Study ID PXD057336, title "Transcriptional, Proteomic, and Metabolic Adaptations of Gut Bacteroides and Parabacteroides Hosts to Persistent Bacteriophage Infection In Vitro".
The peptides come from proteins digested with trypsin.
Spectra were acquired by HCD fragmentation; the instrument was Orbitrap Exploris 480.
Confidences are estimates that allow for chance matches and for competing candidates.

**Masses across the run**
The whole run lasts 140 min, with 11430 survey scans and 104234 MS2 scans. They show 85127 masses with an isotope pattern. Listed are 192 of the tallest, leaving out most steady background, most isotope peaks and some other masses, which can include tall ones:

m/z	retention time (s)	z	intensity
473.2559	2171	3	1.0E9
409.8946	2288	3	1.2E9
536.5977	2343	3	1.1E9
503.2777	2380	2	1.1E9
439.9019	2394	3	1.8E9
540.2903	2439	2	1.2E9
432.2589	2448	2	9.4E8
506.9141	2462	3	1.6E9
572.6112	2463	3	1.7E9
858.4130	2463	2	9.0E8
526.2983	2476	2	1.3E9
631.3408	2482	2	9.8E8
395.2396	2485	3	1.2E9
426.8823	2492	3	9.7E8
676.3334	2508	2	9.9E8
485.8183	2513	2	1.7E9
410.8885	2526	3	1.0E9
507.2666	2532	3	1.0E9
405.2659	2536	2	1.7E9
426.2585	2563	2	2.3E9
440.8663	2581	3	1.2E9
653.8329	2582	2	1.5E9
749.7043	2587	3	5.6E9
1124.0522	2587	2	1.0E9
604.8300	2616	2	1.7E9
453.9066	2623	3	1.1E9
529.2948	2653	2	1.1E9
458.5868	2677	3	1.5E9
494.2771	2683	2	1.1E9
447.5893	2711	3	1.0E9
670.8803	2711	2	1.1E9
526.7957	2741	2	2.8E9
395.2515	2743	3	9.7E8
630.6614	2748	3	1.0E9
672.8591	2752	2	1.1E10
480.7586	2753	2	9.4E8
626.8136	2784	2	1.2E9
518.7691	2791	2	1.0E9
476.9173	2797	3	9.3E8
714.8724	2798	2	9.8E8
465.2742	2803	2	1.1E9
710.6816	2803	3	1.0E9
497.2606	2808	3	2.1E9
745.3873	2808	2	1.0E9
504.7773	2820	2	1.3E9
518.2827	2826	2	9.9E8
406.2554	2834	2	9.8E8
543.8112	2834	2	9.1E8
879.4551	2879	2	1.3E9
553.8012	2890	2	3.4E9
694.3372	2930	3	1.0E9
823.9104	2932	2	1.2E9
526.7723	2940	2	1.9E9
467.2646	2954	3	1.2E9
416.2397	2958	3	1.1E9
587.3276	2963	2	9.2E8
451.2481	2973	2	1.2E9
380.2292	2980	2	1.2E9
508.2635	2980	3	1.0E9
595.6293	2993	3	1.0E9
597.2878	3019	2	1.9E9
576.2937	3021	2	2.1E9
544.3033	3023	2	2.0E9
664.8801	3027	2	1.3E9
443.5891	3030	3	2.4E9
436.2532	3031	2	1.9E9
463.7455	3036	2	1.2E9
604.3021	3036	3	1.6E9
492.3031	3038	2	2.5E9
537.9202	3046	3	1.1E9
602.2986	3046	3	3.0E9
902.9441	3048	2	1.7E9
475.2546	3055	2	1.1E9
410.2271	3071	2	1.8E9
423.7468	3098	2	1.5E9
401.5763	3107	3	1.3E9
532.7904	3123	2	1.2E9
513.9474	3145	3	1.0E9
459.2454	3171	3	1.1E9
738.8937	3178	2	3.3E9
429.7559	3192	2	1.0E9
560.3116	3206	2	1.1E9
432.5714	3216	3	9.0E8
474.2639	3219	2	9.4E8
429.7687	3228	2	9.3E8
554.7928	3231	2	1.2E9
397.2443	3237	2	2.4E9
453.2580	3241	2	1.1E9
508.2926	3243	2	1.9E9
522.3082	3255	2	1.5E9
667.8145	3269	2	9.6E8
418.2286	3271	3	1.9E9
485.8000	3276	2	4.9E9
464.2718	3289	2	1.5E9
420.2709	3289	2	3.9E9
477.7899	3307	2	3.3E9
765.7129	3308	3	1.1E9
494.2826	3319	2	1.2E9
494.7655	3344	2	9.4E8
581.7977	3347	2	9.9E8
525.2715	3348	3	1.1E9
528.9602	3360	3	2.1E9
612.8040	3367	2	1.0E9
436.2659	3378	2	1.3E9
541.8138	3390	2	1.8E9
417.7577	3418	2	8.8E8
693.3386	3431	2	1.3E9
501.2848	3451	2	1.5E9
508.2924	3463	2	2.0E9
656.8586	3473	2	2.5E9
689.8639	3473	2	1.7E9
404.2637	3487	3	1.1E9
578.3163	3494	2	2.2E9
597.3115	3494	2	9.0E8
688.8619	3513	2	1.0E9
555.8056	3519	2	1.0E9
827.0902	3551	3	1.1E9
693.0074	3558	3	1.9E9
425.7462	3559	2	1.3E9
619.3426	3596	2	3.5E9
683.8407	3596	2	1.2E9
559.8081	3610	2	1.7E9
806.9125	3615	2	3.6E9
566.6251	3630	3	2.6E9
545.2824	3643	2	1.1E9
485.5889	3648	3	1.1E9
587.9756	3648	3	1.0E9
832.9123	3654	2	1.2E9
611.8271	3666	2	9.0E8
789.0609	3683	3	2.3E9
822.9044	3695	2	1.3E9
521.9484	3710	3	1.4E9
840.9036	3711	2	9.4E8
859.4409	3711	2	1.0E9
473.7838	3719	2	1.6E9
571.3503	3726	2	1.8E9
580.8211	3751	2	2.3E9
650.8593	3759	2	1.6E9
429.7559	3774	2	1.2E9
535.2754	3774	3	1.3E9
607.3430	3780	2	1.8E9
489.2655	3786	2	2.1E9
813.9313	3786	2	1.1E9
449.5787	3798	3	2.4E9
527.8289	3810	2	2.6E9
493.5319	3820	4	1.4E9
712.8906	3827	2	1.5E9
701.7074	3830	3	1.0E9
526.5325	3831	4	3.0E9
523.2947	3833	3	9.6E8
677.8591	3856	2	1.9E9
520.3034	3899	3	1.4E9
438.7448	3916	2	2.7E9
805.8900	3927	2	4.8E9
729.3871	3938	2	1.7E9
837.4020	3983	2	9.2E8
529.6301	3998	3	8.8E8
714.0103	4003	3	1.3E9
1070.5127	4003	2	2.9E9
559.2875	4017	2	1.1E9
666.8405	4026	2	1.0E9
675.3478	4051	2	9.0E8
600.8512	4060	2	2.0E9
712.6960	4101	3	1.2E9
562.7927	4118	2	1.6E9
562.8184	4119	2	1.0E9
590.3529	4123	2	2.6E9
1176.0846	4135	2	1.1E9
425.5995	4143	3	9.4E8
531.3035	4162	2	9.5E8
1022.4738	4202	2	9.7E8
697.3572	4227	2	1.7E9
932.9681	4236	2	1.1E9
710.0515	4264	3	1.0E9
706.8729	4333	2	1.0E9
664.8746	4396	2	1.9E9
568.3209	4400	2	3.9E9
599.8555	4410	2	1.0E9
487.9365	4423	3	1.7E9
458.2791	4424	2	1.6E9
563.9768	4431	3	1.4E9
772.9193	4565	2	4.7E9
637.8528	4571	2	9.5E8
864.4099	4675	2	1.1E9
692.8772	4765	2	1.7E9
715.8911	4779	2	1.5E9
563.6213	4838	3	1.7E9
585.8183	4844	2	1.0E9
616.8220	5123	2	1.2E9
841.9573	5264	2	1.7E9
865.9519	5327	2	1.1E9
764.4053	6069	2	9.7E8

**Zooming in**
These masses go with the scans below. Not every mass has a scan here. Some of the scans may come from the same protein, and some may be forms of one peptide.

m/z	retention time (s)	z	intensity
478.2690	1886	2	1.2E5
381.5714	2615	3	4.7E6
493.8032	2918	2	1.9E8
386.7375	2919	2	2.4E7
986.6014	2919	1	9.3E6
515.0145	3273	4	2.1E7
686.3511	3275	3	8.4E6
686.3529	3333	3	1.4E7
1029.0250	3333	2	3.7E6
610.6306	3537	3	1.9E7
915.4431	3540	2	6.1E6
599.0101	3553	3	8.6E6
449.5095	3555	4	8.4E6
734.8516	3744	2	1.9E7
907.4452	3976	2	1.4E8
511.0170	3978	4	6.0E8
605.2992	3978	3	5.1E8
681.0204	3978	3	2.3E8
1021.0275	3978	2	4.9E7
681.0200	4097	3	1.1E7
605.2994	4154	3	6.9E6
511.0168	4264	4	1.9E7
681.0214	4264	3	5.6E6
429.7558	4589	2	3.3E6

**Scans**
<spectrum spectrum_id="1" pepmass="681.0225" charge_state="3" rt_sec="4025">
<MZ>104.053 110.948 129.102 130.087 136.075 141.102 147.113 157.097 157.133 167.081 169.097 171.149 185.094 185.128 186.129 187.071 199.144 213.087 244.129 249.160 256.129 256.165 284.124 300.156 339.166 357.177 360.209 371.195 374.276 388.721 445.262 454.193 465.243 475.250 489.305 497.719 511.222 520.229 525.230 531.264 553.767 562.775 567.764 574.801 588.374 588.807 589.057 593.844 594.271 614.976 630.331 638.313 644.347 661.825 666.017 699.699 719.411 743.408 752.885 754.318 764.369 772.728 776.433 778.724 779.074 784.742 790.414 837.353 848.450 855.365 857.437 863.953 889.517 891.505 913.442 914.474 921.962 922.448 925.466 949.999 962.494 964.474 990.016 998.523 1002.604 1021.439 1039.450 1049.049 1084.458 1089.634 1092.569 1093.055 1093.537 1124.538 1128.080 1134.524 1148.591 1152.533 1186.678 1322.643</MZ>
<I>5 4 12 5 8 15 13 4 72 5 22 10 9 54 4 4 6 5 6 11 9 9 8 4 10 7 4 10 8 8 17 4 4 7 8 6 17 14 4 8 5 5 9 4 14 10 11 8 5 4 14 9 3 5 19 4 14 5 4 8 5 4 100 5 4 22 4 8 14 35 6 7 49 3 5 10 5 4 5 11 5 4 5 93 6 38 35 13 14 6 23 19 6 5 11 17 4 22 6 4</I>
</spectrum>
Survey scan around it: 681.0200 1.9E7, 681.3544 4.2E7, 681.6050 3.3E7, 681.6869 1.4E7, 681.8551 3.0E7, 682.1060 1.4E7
Annotated peaks: 147.113 y1, 374.276 y3, 489.305 y4, 588.374 y5, 719.411 y6, 360.209 y6(2+), 776.433 y7, 388.721 y7(2+), 889.517 y8, 445.262 y8(2+), 1002.604 y9, 1089.634 y10, 1186.678 y11, 593.844 y11(2+), 857.437 y15(2+), 921.962 y16(2+), 614.976 y16(3+), 199.144 b2, 465.243 b4, 754.318 b6, 855.365 b7, 1039.450 b9, 520.229 b9(2+), 1152.533 b10, 1322.643 b12, 661.825 b12(2+), 129.102 y1-H2O, 130.087 y1-NH3, 913.442 y16-NH3(2+), 962.494 y17-H2O(2+), 837.353 b7-H2O, 1021.439 b9-H2O, 511.222 b9-H2O(2+), 1134.524 b10-H2O, 567.764 b10-H2O(2+), 171.149 a2, 1124.538 a10, 244.129 int. DK, 104.053 imm. M
Match: VVEHEC(cam)TPSILGMVDKVK [99%]
Protein: Large ribosomal subunit protein uL30 (rpmD, A0A139L2S0, Bacteroides intestinalis)
Probably co-isolated: ALADPASTPATFGRPGHINPLYAQEK (4+, m/z 681.36): 185.128 b2, 256.165 b3, 371.195 b4, 475.250 y4, 638.313 y5, 848.450 y7

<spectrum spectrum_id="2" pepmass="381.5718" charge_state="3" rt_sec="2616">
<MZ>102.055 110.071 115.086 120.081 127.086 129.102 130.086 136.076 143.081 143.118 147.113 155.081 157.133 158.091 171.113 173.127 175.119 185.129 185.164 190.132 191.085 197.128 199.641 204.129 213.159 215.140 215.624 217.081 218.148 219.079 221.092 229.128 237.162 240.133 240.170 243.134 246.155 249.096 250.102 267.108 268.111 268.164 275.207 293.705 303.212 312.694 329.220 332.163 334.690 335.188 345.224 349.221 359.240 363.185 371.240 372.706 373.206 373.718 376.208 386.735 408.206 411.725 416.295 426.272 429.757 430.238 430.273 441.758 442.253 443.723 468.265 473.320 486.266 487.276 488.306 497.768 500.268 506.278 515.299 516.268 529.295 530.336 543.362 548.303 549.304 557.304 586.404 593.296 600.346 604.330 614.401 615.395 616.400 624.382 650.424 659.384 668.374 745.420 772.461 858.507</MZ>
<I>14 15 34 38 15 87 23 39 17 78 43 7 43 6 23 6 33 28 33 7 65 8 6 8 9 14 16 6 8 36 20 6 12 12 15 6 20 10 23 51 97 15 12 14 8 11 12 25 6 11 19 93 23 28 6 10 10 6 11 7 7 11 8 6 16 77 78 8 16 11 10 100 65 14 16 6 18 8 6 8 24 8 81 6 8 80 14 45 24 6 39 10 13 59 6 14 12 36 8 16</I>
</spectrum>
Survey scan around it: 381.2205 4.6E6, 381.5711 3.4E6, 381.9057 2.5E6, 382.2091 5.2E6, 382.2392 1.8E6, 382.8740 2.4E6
Annotated peaks: 147.113 y1, 303.212 y2, 416.295 y3, 473.320 y4, 237.162 y4(2+), 586.404 y5, 293.705 y5(2+), 329.220 y6(2+), 772.461 y7, 386.735 y7(2+), 371.240 b3, 486.266 b4, 557.304 b5, 129.102 y1-H2O, 130.086 y1-NH3
Match: RTLDALGLRK [99%]
Protein: Large ribosomal subunit protein uL30 (rpmD, A0A139L2S0, Bacteroides intestinalis)
Probably co-isolated: M(ox)AIAIAR (2+, m/z 381.22): 175.119 y1, 219.079 b2, 246.155 y2, 332.163 b3, 359.240 y3, 430.273 y4, 543.362 y5, 614.401 y6

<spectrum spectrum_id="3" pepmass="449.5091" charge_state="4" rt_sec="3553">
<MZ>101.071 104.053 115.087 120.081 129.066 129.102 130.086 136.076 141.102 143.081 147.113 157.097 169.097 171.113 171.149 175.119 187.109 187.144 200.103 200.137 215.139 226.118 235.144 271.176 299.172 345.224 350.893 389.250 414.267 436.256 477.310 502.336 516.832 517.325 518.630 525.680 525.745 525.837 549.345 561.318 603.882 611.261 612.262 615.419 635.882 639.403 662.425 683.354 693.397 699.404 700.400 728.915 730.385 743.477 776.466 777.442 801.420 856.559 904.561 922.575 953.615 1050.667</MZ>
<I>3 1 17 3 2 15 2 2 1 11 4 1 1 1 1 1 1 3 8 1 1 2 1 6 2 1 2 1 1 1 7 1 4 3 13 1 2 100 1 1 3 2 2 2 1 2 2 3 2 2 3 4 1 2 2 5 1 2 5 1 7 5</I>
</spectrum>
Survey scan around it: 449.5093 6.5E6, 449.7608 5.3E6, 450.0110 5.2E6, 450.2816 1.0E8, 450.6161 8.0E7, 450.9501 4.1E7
Annotated peaks: 175.119 y1, 345.224 y3, 635.882 y11(2+), 693.397 y12(2+), 728.915 y13(2+), 777.442 y14(2+), 518.630 y14(3+), 561.318 y16(3+), 171.113 b2, 271.176 y2-NH3, 101.071 imm. Q
Match: IGAPADQKRTLDALGLR [90%]
Protein: Large ribosomal subunit protein uL30 (rpmD, A0A139L2S0, Bacteroides intestinalis)
Probably co-isolated: AAGVPPLQLINKK (3+, m/z 450.28): 143.081 b2, 147.113 y1, 200.103 b3, 299.172 b4, 389.250 y3, 502.336 y4, 615.419 y5, 743.477 y6, 856.559 y7, 953.615 y8, 1050.667 y9

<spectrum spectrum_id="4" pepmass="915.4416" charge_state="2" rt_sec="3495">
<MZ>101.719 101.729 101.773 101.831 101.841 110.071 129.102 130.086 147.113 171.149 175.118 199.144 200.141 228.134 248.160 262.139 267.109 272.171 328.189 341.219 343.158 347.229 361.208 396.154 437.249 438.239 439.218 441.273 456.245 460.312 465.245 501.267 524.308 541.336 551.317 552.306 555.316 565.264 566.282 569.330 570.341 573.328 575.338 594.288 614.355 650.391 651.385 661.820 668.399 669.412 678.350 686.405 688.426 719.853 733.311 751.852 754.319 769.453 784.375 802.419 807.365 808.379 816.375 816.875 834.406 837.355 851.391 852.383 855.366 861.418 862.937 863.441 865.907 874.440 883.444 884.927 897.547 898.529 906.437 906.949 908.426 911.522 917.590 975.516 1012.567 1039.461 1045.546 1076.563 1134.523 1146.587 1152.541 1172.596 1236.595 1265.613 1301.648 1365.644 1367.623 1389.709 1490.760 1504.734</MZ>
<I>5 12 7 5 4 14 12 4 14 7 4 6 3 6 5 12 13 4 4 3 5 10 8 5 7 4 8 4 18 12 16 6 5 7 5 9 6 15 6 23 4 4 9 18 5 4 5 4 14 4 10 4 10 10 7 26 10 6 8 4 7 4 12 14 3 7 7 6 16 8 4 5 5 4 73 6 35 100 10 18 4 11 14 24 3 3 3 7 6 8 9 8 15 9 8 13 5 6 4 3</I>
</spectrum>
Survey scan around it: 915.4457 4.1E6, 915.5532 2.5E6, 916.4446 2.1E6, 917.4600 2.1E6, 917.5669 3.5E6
Relative to scan 1, this peptide measures about 211.18 Da lighter. Shared peaks include scan 1's b2, b4, b6, b7, b10, b12(2+) and y1. Moved by the same mass, divided by the ion's charge: that scan's y7 to 565.264 (y5 here), y8 to 678.350 (y6 here), y11 to 975.516 (y9 here), y15(2+) to 751.852 (y13(2+) here), y16(2+) to 816.375 (y14(2+) here).
Annotated peaks: 147.113 y1, 262.139 y2, 361.208 y3, 565.264 y5, 678.350 y6, 975.516 y9, 1076.563 y10, 1236.595 y11, 1365.644 y12, 751.852 y13(2+), 816.375 y14(2+), 865.907 y15(2+), 199.144 b2, 328.189 b3, 465.245 b4, 594.288 b5, 754.319 b6, 855.366 b7, 1152.541 b10, 1265.613 b11, 661.820 b12(2+), 129.102 y1-H2O, 130.086 y1-NH3, 501.267 y5-CH4SO, 614.355 y6-CH4SO, 911.522 y9-CH4SO, 1012.567 y10-CH4SO, 1172.596 y11-CH4SO, 719.853 y13-CH4SO(2+), 784.375 y14-CH4SO(2+), 807.365 y14-H2O(2+), 837.355 b7-H2O, 1134.523 b10-H2O, 171.149 a2, 437.249 a4, 883.444 precursor-CH4SO(2+), 906.437 precursor-H2O(2+), 396.154 int. EHE, 110.071 imm. H, 816.875 y14(2+) M+1
Match: VVEHEC(cam)TPSILGM(ox)VDK [99%]
Protein: Large ribosomal subunit protein uL30 (rpmD, A0A139L2S0, Bacteroides intestinalis)

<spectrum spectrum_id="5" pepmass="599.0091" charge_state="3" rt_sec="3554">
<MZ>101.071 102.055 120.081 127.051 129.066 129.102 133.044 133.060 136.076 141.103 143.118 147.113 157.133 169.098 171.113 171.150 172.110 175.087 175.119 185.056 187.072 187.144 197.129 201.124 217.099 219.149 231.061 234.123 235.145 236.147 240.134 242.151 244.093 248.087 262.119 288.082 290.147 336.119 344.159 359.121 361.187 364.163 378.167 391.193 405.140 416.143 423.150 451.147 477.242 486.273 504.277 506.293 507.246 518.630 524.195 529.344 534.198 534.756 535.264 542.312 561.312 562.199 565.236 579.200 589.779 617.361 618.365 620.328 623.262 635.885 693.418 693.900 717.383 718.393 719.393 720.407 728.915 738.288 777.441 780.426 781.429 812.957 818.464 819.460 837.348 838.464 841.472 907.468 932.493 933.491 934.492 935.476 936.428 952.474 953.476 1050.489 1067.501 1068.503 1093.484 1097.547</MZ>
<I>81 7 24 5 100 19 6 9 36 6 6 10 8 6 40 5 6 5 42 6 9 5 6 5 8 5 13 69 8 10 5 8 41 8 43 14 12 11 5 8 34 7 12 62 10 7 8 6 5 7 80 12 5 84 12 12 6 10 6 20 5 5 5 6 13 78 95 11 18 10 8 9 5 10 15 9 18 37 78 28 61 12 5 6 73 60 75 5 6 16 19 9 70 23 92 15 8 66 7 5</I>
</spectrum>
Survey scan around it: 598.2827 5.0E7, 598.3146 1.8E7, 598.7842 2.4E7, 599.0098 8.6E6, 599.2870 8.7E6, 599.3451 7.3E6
The same neutral mass as scan 3, in a different charge state and at about the same time. Shared peaks include scan 3's b2, y1, y11(2+), y13(2+), y14(2+), y14(3+) and y16(3+).
Annotated peaks: 175.119 y1, 529.344 y5, 635.885 y11(2+), 728.915 y13(2+), 777.441 y14(2+), 518.630 y14(3+), 812.957 y15(2+), 542.312 y15(3+), 841.472 y16(2+), 561.312 y16(3+), 171.113 b2, 242.151 b3, 781.429 b8, 720.407 y13-NH3(2+), 717.383 b14-NH3(2+), 143.118 a2, 101.071 imm. Q
Match: IGAPADQKRTLDALGLR [99%]
Protein: Large ribosomal subunit protein uL30 (rpmD, A0A139L2S0, Bacteroides intestinalis)

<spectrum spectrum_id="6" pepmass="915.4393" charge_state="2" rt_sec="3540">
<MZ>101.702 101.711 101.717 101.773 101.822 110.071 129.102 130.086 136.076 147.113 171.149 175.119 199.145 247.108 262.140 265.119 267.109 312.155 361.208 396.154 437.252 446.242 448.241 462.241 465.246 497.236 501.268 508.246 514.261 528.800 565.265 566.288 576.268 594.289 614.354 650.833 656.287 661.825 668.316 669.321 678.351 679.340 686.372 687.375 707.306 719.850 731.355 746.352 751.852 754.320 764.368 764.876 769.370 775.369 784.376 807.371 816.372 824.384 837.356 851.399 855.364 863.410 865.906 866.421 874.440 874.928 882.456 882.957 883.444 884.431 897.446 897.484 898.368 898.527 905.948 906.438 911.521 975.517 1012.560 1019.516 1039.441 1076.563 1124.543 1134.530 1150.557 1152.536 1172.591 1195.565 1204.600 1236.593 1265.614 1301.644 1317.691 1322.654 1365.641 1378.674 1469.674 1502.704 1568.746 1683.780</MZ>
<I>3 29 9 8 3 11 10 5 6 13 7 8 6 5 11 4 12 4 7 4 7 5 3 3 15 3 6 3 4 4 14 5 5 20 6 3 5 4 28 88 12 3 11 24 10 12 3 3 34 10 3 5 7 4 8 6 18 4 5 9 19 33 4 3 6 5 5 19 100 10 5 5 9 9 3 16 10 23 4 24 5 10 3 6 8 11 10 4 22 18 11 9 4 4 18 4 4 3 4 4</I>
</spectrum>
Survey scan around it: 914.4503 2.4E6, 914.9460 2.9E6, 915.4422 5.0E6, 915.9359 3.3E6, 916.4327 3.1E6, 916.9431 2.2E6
Same precursor as scan 4. Shared peaks include that scan's y6, y9, y10, y11, y12, y13(2+), y14(2+) and y15(2+).
Annotated peaks: 147.113 y1, 262.140 y2, 361.208 y3, 508.246 y4, 565.265 y5, 678.351 y6, 975.517 y9, 1076.563 y10, 1236.593 y11, 1365.641 y12, 1502.704 y13, 751.852 y13(2+), 816.372 y14(2+), 865.906 y15(2+), 199.145 b2, 465.246 b4, 594.289 b5, 754.320 b6, 855.364 b7, 1039.441 b9, 1152.536 b10, 1265.614 b11, 1322.654 b12, 661.825 b12(2+), 1469.674 b13, 1568.746 b14, 1683.780 b15, 129.102 y1-H2O, 130.086 y1-NH3, 501.268 y5-CH4SO, 614.354 y6-CH4SO, 911.521 y9-CH4SO, 1172.591 y11-CH4SO, 1301.644 y12-CH4SO, 719.850 y13-CH4SO(2+), 784.376 y14-CH4SO(2+), 807.371 y14-H2O(2+), 837.356 b7-H2O, 1134.530 b10-H2O, 171.149 a2, 437.252 a4, 1124.543 a10, 883.444 precursor-CH4SO(2+), 906.438 precursor-H2O(2+), 396.154 int. EHE, 110.071 imm. H
Match: VVEHEC(cam)TPSILGM(ox)VDK [99%]
Protein: Large ribosomal subunit protein uL30 (rpmD, A0A139L2S0, Bacteroides intestinalis)

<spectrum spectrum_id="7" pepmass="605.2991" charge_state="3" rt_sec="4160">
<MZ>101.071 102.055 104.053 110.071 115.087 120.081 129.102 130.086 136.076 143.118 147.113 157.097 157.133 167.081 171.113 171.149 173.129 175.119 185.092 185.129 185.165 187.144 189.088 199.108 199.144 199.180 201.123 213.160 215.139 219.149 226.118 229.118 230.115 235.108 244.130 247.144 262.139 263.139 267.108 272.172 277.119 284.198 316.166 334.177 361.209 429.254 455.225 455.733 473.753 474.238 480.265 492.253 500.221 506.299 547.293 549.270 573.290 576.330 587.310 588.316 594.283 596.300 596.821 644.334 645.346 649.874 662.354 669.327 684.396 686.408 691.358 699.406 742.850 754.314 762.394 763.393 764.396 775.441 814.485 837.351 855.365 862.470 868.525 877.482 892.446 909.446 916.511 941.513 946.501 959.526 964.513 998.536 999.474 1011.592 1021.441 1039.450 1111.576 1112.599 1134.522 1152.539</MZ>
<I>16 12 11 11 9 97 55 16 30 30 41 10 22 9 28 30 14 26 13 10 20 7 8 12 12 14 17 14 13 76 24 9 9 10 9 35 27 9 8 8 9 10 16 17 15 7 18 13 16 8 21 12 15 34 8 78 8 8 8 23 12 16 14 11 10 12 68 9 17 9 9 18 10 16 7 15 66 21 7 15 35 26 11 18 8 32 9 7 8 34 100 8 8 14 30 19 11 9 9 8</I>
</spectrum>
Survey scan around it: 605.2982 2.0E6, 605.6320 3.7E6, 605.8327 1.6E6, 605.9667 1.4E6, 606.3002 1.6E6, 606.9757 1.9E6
Against scan 6, this peptide measures about 15.99 Da lighter. The peaks in common include that scan's b5, b6, b7, b9, b10, y1, y2 and y3. Shifted by that mass: scan 6's y4 to 492.253, y5 to 549.270, y6 to 662.354, y9 to 959.526.
Annotated peaks: 147.113 y1, 262.139 y2, 361.209 y3, 492.253 y4, 549.270 y5, 662.354 y6, 775.441 y7, 862.470 y8, 959.526 y9, 480.265 y9(2+), 199.144 b2, 594.283 b5, 754.314 b6, 855.365 b7, 1039.450 b9, 1152.539 b10, 129.102 y1-H2O, 130.086 y1-NH3, 244.130 y2-H2O, 474.238 y4-H2O, 941.513 y9-H2O, 837.351 b7-H2O, 1021.441 b9-H2O, 1134.522 b10-H2O, 171.149 a2, 284.198 int. ILG, 102.055 imm. E, 104.053 imm. M, 110.071 imm. H
Match: VVEHEC(cam)TPSILGMVDK [99%]
Protein: Large ribosomal subunit protein uL30 (rpmD, A0A139L2S0, Bacteroides intestinalis)
Probably co-isolated: VFSLTSGAAVMK (2+, m/z 605.83): 247.144 b2, 334.177 b3, 763.393 b8, 764.396 y8, 877.482 y9, 964.513 y10, 1111.576 y11

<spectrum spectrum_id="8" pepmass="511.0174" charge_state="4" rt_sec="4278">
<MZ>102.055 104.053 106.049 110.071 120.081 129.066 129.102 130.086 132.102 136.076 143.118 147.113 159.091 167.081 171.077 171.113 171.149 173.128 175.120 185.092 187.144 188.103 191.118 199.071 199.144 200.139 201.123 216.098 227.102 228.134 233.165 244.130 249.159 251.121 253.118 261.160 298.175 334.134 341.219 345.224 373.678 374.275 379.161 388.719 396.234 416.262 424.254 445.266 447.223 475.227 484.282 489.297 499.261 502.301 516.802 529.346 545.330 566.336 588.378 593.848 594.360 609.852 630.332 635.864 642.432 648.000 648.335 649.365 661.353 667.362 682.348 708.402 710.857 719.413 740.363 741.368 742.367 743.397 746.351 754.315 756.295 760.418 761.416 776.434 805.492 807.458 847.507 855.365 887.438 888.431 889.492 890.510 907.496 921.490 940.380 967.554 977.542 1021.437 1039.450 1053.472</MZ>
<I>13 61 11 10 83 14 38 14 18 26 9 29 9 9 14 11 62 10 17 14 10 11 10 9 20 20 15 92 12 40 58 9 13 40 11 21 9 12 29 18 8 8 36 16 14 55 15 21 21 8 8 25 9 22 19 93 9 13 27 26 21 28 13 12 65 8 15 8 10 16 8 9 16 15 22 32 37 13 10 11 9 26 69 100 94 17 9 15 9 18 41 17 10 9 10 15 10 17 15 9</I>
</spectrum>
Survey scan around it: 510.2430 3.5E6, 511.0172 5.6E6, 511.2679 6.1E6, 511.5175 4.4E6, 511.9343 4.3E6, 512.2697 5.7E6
The same neutral mass as scan 1, in a different charge state, but 4 min later. Shared peaks include that scan's y3, y4, y5, y6, y7, y7(2+), y8(2+) and y11(2+).
Annotated peaks: 147.113 y1, 374.275 y3, 489.297 y4, 588.378 y5, 719.413 y6, 776.434 y7, 388.719 y7(2+), 445.266 y8(2+), 545.330 y10(2+), 593.848 y11(2+), 396.234 y11(3+), 648.000 y17(3+), 199.144 b2, 754.315 b6, 855.365 b7, 1039.450 b9, 129.102 y1-H2O, 130.086 y1-NH3, 635.864 y12-NH3(2+), 1021.437 b9-H2O, 171.149 a2, 298.175 int. PSI, 102.055 imm. E, 104.053 imm. M, 110.071 imm. H, 648.335 y17(3+) M+1
Match: VVEHEC(cam)TPSILGMVDKVK [99%]
Protein: Large ribosomal subunit protein uL30 (rpmD, A0A139L2S0, Bacteroides intestinalis)
Probably co-isolated: TNYLLAGLR (2+, m/z 510.80): 175.120 y1, 216.098 b2, 345.224 y3, 379.161 b3, 416.262 y4, 529.346 y5, 642.432 y6, 805.492 y7

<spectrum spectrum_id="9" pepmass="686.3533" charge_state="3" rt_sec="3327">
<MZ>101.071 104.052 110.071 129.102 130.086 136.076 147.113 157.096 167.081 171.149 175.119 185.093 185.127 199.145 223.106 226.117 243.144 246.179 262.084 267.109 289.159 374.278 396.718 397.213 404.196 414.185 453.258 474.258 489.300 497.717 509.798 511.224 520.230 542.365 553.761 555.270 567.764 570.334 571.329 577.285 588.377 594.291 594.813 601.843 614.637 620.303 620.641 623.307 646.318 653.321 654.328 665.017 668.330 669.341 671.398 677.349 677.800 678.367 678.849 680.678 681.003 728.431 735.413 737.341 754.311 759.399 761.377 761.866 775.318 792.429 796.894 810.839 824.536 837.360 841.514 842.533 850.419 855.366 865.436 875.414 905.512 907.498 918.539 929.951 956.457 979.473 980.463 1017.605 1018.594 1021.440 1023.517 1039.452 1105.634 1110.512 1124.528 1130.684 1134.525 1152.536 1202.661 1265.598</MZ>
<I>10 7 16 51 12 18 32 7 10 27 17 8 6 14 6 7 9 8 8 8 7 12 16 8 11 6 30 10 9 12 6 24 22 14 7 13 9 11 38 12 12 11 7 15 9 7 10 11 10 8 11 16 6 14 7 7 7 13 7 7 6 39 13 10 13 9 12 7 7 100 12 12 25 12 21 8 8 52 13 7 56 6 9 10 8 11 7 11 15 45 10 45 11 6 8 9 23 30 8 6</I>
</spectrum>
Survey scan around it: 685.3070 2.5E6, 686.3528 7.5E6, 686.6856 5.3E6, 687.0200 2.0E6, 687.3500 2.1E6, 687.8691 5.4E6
Compared with scan 1, this peptide measures about 15.99 Da heavier. Shared peaks include that scan's b7, b9, b9(2+), b10, y1, y3, y4 and y5. Moved by the same mass, divided by the ion's charge: scan 1's y6 to 735.413, y7 to 792.429, y7(2+) to 396.718, y8 to 905.512, y8(2+) to 453.258.
Annotated peaks: 147.113 y1, 246.179 y2, 374.278 y3, 489.300 y4, 588.377 y5, 735.413 y6, 792.429 y7, 396.718 y7(2+), 905.512 y8, 453.258 y8(2+), 1018.594 y9, 509.798 y9(2+), 1105.634 y10, 1202.661 y11, 601.843 y11(2+), 796.894 y14(2+), 865.436 y15(2+), 929.951 y16(2+), 620.303 y16(3+), 979.473 y17(2+), 199.145 b2, 594.291 b5, 754.311 b6, 855.366 b7, 1039.452 b9, 520.230 b9(2+), 1152.536 b10, 1265.598 b11, 129.102 y1-H2O, 130.086 y1-NH3, 728.431 y7-CH4SO, 841.514 y8-CH4SO, 837.360 b7-H2O, 1021.440 b9-H2O, 511.224 b9-H2O(2+), 1134.525 b10-H2O, 567.764 b10-H2O(2+), 171.149 a2, 665.017 precursor-CH4SO(3+), 680.678 precursor-NH3(3+), 157.096 int. PS-CO, 167.081 int. PS-H2O, 185.093 int. PS, 262.084 int. C(cam)T, 267.109 int. EH, 104.052 imm. M, 110.071 imm. H, 620.641 y16(3+) M+1
Match: VVEHEC(cam)TPSILGM(ox)VDKVK [99%]
Protein: Large ribosomal subunit protein uL30 (rpmD, A0A139L2S0, Bacteroides intestinalis)

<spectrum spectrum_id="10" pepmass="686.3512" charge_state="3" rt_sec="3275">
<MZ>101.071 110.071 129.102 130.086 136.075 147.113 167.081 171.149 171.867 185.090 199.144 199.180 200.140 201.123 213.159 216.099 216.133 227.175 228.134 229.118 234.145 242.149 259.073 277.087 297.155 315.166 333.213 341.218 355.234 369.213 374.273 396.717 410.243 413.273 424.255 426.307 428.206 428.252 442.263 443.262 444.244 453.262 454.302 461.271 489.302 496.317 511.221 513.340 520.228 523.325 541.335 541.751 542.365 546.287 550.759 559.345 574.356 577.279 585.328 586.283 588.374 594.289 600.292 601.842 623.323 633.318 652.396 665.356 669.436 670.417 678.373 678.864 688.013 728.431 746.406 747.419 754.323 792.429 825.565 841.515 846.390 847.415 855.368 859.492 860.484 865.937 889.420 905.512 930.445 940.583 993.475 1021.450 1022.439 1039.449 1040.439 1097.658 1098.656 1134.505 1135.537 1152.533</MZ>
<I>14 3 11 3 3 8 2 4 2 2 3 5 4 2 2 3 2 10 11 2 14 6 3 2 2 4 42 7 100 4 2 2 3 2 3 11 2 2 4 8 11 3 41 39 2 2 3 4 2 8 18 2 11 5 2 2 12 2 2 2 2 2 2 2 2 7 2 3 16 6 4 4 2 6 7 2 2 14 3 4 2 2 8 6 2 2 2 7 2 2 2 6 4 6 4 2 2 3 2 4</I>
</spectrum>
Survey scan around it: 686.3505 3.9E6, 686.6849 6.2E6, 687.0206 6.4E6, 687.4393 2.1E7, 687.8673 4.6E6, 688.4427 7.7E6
Same precursor as scan 9. Recurring here: scan 9's y3, y4, y5, y7, y7(2+), y8, y8(2+) and y11(2+).
Annotated peaks: 147.113 y1, 374.273 y3, 489.302 y4, 588.374 y5, 792.429 y7, 396.717 y7(2+), 905.512 y8, 453.262 y8(2+), 601.842 y11(2+), 199.144 b2, 594.289 b5, 754.323 b6, 855.368 b7, 1039.449 b9, 520.228 b9(2+), 1152.533 b10, 633.318 b11(2+), 129.102 y1-H2O, 130.086 y1-NH3, 728.431 y7-CH4SO, 841.515 y8-CH4SO, 1021.450 b9-H2O, 511.221 b9-H2O(2+), 171.149 a2, 110.071 imm. H
Match: VVEHEC(cam)TPSILGM(ox)VDKVK [90%]
Protein: Large ribosomal subunit protein uL30 (rpmD, A0A139L2S0, Bacteroides intestinalis)

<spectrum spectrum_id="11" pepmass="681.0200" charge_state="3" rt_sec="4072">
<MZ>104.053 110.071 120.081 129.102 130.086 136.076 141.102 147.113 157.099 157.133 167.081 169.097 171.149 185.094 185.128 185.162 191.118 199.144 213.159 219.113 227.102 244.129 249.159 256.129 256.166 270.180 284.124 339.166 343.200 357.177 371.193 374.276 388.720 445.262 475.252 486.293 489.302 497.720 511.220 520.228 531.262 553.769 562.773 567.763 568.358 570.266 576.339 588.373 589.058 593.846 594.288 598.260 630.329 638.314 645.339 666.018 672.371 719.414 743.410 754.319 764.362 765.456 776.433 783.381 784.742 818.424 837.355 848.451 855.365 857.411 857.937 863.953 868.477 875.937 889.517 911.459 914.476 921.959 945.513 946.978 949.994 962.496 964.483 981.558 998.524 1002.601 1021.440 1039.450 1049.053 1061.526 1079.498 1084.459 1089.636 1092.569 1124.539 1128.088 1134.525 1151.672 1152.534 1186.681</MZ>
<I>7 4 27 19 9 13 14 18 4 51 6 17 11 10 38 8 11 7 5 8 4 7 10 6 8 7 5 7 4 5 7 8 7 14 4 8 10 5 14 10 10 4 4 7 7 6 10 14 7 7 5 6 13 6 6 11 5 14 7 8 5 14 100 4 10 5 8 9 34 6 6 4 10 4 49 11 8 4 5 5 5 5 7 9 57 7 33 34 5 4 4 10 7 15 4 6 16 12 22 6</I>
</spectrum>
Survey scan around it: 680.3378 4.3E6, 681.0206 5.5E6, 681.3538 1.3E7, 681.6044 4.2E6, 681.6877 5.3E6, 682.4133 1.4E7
Same neutral mass as scan 8, at another charge, but 3 min earlier. Recurring here: that scan's y3, y4, y5, y6, y7, y7(2+), y8(2+) and y11(2+).
Annotated peaks: 147.113 y1, 374.276 y3, 489.302 y4, 588.373 y5, 719.414 y6, 776.433 y7, 388.720 y7(2+), 889.517 y8, 445.262 y8(2+), 1002.601 y9, 1089.636 y10, 1186.681 y11, 593.846 y11(2+), 921.959 y16(2+), 199.144 b2, 594.288 b5, 754.319 b6, 855.365 b7, 1039.450 b9, 520.228 b9(2+), 1152.534 b10, 129.102 y1-H2O, 130.086 y1-NH3, 837.355 b7-H2O, 1021.440 b9-H2O, 511.220 b9-H2O(2+), 1134.525 b10-H2O, 567.763 b10-H2O(2+), 171.149 a2, 1124.539 a10, 157.099 int. PS-CO, 167.081 int. PS-H2O, 185.094 int. PS, 244.129 int. DK, 343.200 int. VDK, 104.053 imm. M, 110.071 imm. H
Match: VVEHEC(cam)TPSILGMVDKVK [99%]
Protein: Large ribosomal subunit protein uL30 (rpmD, A0A139L2S0, Bacteroides intestinalis)
Probably co-isolated: ALADPASTPATFGRPGHINPLYAQEK (4+, m/z 681.35): 185.128 b2, 256.166 b3, 371.193 b4, 475.252 y4, 638.314 y5, 848.451 y7, 962.496 y8

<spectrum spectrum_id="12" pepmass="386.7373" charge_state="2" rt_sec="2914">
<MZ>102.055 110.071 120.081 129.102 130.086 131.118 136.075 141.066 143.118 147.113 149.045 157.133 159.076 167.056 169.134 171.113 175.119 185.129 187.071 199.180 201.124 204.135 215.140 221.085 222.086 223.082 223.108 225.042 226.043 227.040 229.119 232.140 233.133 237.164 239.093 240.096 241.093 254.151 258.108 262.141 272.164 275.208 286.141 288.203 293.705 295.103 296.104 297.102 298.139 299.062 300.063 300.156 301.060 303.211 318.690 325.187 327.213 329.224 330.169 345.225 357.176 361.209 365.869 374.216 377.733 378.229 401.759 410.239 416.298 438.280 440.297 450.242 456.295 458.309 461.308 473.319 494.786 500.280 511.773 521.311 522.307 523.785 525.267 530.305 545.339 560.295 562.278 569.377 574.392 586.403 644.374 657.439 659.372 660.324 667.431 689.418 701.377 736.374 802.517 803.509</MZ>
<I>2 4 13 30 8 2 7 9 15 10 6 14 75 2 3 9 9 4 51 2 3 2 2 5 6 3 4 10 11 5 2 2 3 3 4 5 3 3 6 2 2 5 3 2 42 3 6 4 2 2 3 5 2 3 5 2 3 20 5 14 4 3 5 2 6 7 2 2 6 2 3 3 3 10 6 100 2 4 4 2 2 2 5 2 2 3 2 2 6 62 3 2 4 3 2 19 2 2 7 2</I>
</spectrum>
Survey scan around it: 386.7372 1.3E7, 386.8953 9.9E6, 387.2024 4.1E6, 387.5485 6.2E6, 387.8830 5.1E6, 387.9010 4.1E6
Relative to scan 2, this peptide measures about 370.23 Da lighter. Shared peaks include that scan's y1, y2, y3, y4, y4(2+), y5, y5(2+) and y6(2+). Moved by the same mass: that scan's b5 to 187.071 (b2 here).
Annotated peaks: 147.113 y1, 303.211 y2, 416.298 y3, 473.319 y4, 237.164 y4(2+), 586.403 y5, 293.705 y5(2+), 657.439 y6, 329.224 y6(2+), 187.071 b2, 300.156 b3, 357.176 b4, 129.102 y1-H2O, 130.086 y1-NH3, 456.295 y4-NH3, 569.377 y5-NH3, 159.076 a2, 377.733 precursor-H2O(2+), 143.118 int. LG-CO, 157.133 int. AL-CO, 171.113 int. LG, 185.129 int. AL, 327.213 int. GLR, 440.297 int. LGLR
Match: DALGLRK [99%]
Protein: Large ribosomal subunit protein uL30 (rpmD, A0A139L2S0, Bacteroides intestinalis)

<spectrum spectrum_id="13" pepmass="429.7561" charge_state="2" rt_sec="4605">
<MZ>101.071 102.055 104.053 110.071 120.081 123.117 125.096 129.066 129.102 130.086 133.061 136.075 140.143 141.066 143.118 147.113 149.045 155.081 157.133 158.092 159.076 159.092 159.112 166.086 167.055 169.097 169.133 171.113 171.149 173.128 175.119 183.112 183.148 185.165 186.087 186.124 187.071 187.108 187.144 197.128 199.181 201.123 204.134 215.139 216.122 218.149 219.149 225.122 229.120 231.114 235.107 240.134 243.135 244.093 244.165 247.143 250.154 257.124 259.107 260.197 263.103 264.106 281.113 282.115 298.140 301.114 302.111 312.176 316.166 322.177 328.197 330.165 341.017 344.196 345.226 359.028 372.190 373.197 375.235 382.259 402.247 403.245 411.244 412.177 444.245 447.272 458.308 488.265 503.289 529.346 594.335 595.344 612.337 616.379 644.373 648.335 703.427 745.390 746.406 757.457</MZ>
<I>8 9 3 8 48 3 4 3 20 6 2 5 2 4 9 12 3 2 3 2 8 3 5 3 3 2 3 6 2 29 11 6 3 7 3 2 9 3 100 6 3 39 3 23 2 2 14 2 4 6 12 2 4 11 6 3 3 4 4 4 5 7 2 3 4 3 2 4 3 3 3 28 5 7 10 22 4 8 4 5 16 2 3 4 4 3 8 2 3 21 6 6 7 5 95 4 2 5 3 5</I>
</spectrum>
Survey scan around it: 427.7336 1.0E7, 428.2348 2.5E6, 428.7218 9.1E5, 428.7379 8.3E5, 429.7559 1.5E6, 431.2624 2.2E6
Annotated peaks: 175.119 y1, 345.226 y3, 458.308 y4, 529.346 y5, 644.373 y6, 757.457 y7, 215.139 b2, 330.165 b3, 158.092 y1-NH3, 328.197 y3-NH3, 197.128 b2-H2O, 187.144 a2
Match: TLDALGLR [99%]
Protein: Large ribosomal subunit protein uL30 (rpmD, A0A139L2S0, Bacteroides intestinalis)

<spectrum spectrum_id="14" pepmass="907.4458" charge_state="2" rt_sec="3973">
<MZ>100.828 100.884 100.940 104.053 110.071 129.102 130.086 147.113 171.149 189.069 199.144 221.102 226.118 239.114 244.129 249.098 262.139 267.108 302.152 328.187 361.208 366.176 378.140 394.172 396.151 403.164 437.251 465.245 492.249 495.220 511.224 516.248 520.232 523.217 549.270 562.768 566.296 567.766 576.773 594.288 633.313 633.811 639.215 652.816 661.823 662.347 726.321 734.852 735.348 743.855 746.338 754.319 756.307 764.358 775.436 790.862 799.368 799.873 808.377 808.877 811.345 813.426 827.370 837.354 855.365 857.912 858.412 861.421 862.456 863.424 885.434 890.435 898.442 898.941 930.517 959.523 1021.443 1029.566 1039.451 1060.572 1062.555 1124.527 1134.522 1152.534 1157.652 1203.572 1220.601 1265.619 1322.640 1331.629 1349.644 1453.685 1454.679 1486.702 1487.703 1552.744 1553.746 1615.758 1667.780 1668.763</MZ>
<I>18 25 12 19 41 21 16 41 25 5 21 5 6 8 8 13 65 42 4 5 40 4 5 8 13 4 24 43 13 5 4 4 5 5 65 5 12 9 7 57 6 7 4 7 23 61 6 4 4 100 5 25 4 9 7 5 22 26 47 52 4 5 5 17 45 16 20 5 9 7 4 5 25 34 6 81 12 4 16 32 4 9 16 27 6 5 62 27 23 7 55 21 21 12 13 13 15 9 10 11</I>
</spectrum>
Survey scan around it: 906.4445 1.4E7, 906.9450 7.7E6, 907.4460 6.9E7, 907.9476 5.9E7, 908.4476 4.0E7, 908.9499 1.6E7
The same neutral mass as scan 7, in a different charge state, but 3 min earlier. Recurring here: scan 7's y1, y2, y3, y4, y5, y6, y7 and y9.
Annotated peaks: 147.113 y1, 262.139 y2, 361.208 y3, 492.249 y4, 549.270 y5, 662.347 y6, 775.436 y7, 959.523 y9, 1060.572 y10, 1220.601 y11, 1349.644 y12, 1486.702 y13, 743.855 y13(2+), 1615.758 y14, 808.377 y14(2+), 857.912 y15(2+), 199.144 b2, 328.187 b3, 465.245 b4, 594.288 b5, 754.319 b6, 855.365 b7, 1039.451 b9, 520.232 b9(2+), 1152.534 b10, 576.773 b10(2+), 1265.619 b11, 633.313 b11(2+), 1322.640 b12, 661.823 b12(2+), 1453.685 b13, 1552.744 b14, 1667.780 b15, 129.102 y1-H2O, 130.086 y1-NH3, 244.129 y2-H2O, 1203.572 y11-NH3, 1331.629 y12-H2O, 734.852 y13-H2O(2+), 735.348 y13-NH3(2+), 799.368 y14-H2O(2+), 837.354 b7-H2O, 1021.443 b9-H2O, 511.224 b9-H2O(2+), 1134.522 b10-H2O, 567.766 b10-H2O(2+), 652.816 b12-H2O(2+), 171.149 a2, 437.251 a4, 566.296 a5, 726.321 a6, 827.370 a7, 898.442 precursor-H2O(2+), 189.069 int. GM, 239.114 int. EH-CO, 249.098 int. EH-H2O, 267.108 int. EH, 302.152 int. LGM, 366.176 int. VEH, 378.140 int. EHE-H2O, 396.151 int. EHE, 403.164 int. GMVD, 495.220 int. VEHE, 104.053 imm. M, 110.071 imm. H, 633.811 b11(2+) M+1, 799.873 y14-H2O(2+) M+1, 808.877 y14(2+) M+1, 858.412 y15(2+) M+1, 898.941 precursor-H2O(2+) M+1, 1454.679 b13 M+1, 1487.703 y13 M+1, 1553.746 b14 M+1
Match: VVEHEC(cam)TPSILGMVDK [99%]
Protein: Large ribosomal subunit protein uL30 (rpmD, A0A139L2S0, Bacteroides intestinalis)

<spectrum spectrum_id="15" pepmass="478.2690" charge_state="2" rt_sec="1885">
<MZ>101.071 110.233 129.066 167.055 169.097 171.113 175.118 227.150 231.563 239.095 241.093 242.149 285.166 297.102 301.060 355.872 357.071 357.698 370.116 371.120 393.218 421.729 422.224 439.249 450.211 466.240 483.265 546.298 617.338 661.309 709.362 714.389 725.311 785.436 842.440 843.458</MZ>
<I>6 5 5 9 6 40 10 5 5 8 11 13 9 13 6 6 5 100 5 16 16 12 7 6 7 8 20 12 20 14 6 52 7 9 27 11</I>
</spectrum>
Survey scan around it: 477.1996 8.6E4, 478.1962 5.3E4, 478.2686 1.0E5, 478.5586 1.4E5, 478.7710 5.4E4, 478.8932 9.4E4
Compared with scan 5, the neutral mass is about 839.48 Da lighter. Shared peaks include scan 5's b2, b3 and y1. Moved by the same mass, divided by the ion's charge: scan 5's y14(2+) to 357.698 (y6(2+) here), y15(2+) to 393.218 (y7(2+) here), y16(2+) to 421.729 (y8(2+) here).
Annotated peaks: 175.118 y1, 546.298 y4, 617.338 y5, 714.389 y6, 357.698 y6(2+), 785.436 y7, 393.218 y7(2+), 842.440 y8, 421.729 y8(2+), 171.113 b2, 242.149 b3, 129.066 int. GA, 169.097 int. AP, 101.071 imm. Q
Match: IGAPADQKR [99%]
Protein: Large ribosomal subunit protein uL30 (rpmD, A0A139L2S0, Bacteroides intestinalis)
Probably co-isolated: QRPTPEQM(ox)M(ox)QR (3+, m/z 478.56): 285.166 b2, 450.211 y3, 483.265 b4, 709.362 b6, 725.311 y5

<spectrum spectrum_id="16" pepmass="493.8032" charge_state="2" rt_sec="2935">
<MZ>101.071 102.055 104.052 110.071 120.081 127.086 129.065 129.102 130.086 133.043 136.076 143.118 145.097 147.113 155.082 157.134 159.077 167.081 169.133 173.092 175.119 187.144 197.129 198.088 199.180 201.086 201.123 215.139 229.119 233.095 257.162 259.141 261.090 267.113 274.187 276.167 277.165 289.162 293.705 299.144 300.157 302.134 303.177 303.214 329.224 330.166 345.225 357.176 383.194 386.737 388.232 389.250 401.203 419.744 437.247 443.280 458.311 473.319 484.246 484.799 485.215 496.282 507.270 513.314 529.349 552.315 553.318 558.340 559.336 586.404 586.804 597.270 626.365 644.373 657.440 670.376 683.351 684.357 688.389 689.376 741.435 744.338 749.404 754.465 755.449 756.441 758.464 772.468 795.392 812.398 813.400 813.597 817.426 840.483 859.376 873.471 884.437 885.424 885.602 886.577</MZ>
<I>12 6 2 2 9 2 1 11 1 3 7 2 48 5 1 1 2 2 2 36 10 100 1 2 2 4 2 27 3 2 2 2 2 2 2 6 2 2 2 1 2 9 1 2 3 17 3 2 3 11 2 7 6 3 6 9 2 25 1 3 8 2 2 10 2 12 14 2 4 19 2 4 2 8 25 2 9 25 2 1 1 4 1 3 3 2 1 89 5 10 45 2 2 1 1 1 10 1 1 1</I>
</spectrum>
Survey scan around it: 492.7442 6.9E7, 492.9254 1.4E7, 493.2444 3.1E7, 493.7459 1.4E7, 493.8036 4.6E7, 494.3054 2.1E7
Against scan 13, the neutral mass is about 128.09 Da heavier. Shared peaks include that scan's b2 and b3. Shifted by that mass: scan 13's y1 to 303.214 (y2 here), y3 to 473.319 (y4 here), y4 to 586.404 (y5 here), y5 to 657.440 (y6 here), y6 to 772.468 (y7 here).
Annotated peaks: 147.113 y1, 303.214 y2, 473.319 y4, 586.404 y5, 293.705 y5(2+), 657.440 y6, 329.224 y6(2+), 772.468 y7, 386.737 y7(2+), 443.280 y8(2+), 215.139 b2, 330.166 b3, 401.203 b4, 129.102 y1-H2O, 130.086 y1-NH3, 197.129 b2-H2O, 383.194 b4-H2O, 496.282 b5-H2O, 187.144 a2, 484.799 precursor-H2O(2+), 201.123 int. LD-CO, 229.119 int. LD, 300.157 int. LDA, 357.176 int. DALG
Match: TLDALGLRK [99%]
Protein: Large ribosomal subunit protein uL30 (rpmD, A0A139L2S0, Bacteroides intestinalis)
Probably co-isolated: TAEMYLTR (2+, m/z 492.74): 173.092 b2, 175.119 y1, 276.167 y2, 302.134 b3, 389.250 y3, 552.315 y4, 683.351 y5, 812.398 y6

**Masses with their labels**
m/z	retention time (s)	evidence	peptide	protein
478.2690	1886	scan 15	IGAPADQKR	rpmD
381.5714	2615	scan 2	RTLDALGLRK	rpmD
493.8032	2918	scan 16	TLDALGLRK	rpmD
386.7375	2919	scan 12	DALGLRK	rpmD
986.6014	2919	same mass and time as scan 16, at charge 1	TLDALGLRK	rpmD
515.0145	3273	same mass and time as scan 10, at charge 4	VVEHEC(cam)TPSILGM(ox)VDKVK	rpmD
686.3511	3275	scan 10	VVEHEC(cam)TPSILGM(ox)VDKVK	rpmD
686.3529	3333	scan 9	VVEHEC(cam)TPSILGM(ox)VDKVK	rpmD
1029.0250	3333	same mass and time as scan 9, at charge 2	VVEHEC(cam)TPSILGM(ox)VDKVK	rpmD
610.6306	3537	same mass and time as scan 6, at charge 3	VVEHEC(cam)TPSILGM(ox)VDK	rpmD
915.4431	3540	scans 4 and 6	VVEHEC(cam)TPSILGM(ox)VDK	rpmD
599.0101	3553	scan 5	IGAPADQKRTLDALGLR	rpmD
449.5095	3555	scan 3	IGAPADQKRTLDALGLR	rpmD
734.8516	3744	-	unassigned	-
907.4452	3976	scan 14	VVEHEC(cam)TPSILGMVDK	rpmD
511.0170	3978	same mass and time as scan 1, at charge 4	VVEHEC(cam)TPSILGMVDKVK	rpmD
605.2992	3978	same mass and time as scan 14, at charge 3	VVEHEC(cam)TPSILGMVDK	rpmD
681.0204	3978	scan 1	VVEHEC(cam)TPSILGMVDKVK	rpmD
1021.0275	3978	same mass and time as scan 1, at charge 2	VVEHEC(cam)TPSILGMVDKVK	rpmD
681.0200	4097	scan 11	VVEHEC(cam)TPSILGMVDKVK	rpmD
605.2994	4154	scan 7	VVEHEC(cam)TPSILGMVDK	rpmD
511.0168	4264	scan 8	VVEHEC(cam)TPSILGMVDKVK	rpmD
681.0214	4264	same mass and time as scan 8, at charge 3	VVEHEC(cam)TPSILGMVDKVK	rpmD
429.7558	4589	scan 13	TLDALGLR	rpmD

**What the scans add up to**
- Scans 1, 2, 3, 4, 5, 6, 7, 8, 9, 10, 11, 12, 13, 14, 15 and 16: 8 peptides of Large ribosomal subunit protein uL30 (rpmD, A0A139L2S0, Bacteroides intestinalis). These scans cover residues 24-41 and 45-62 of its 69 residues.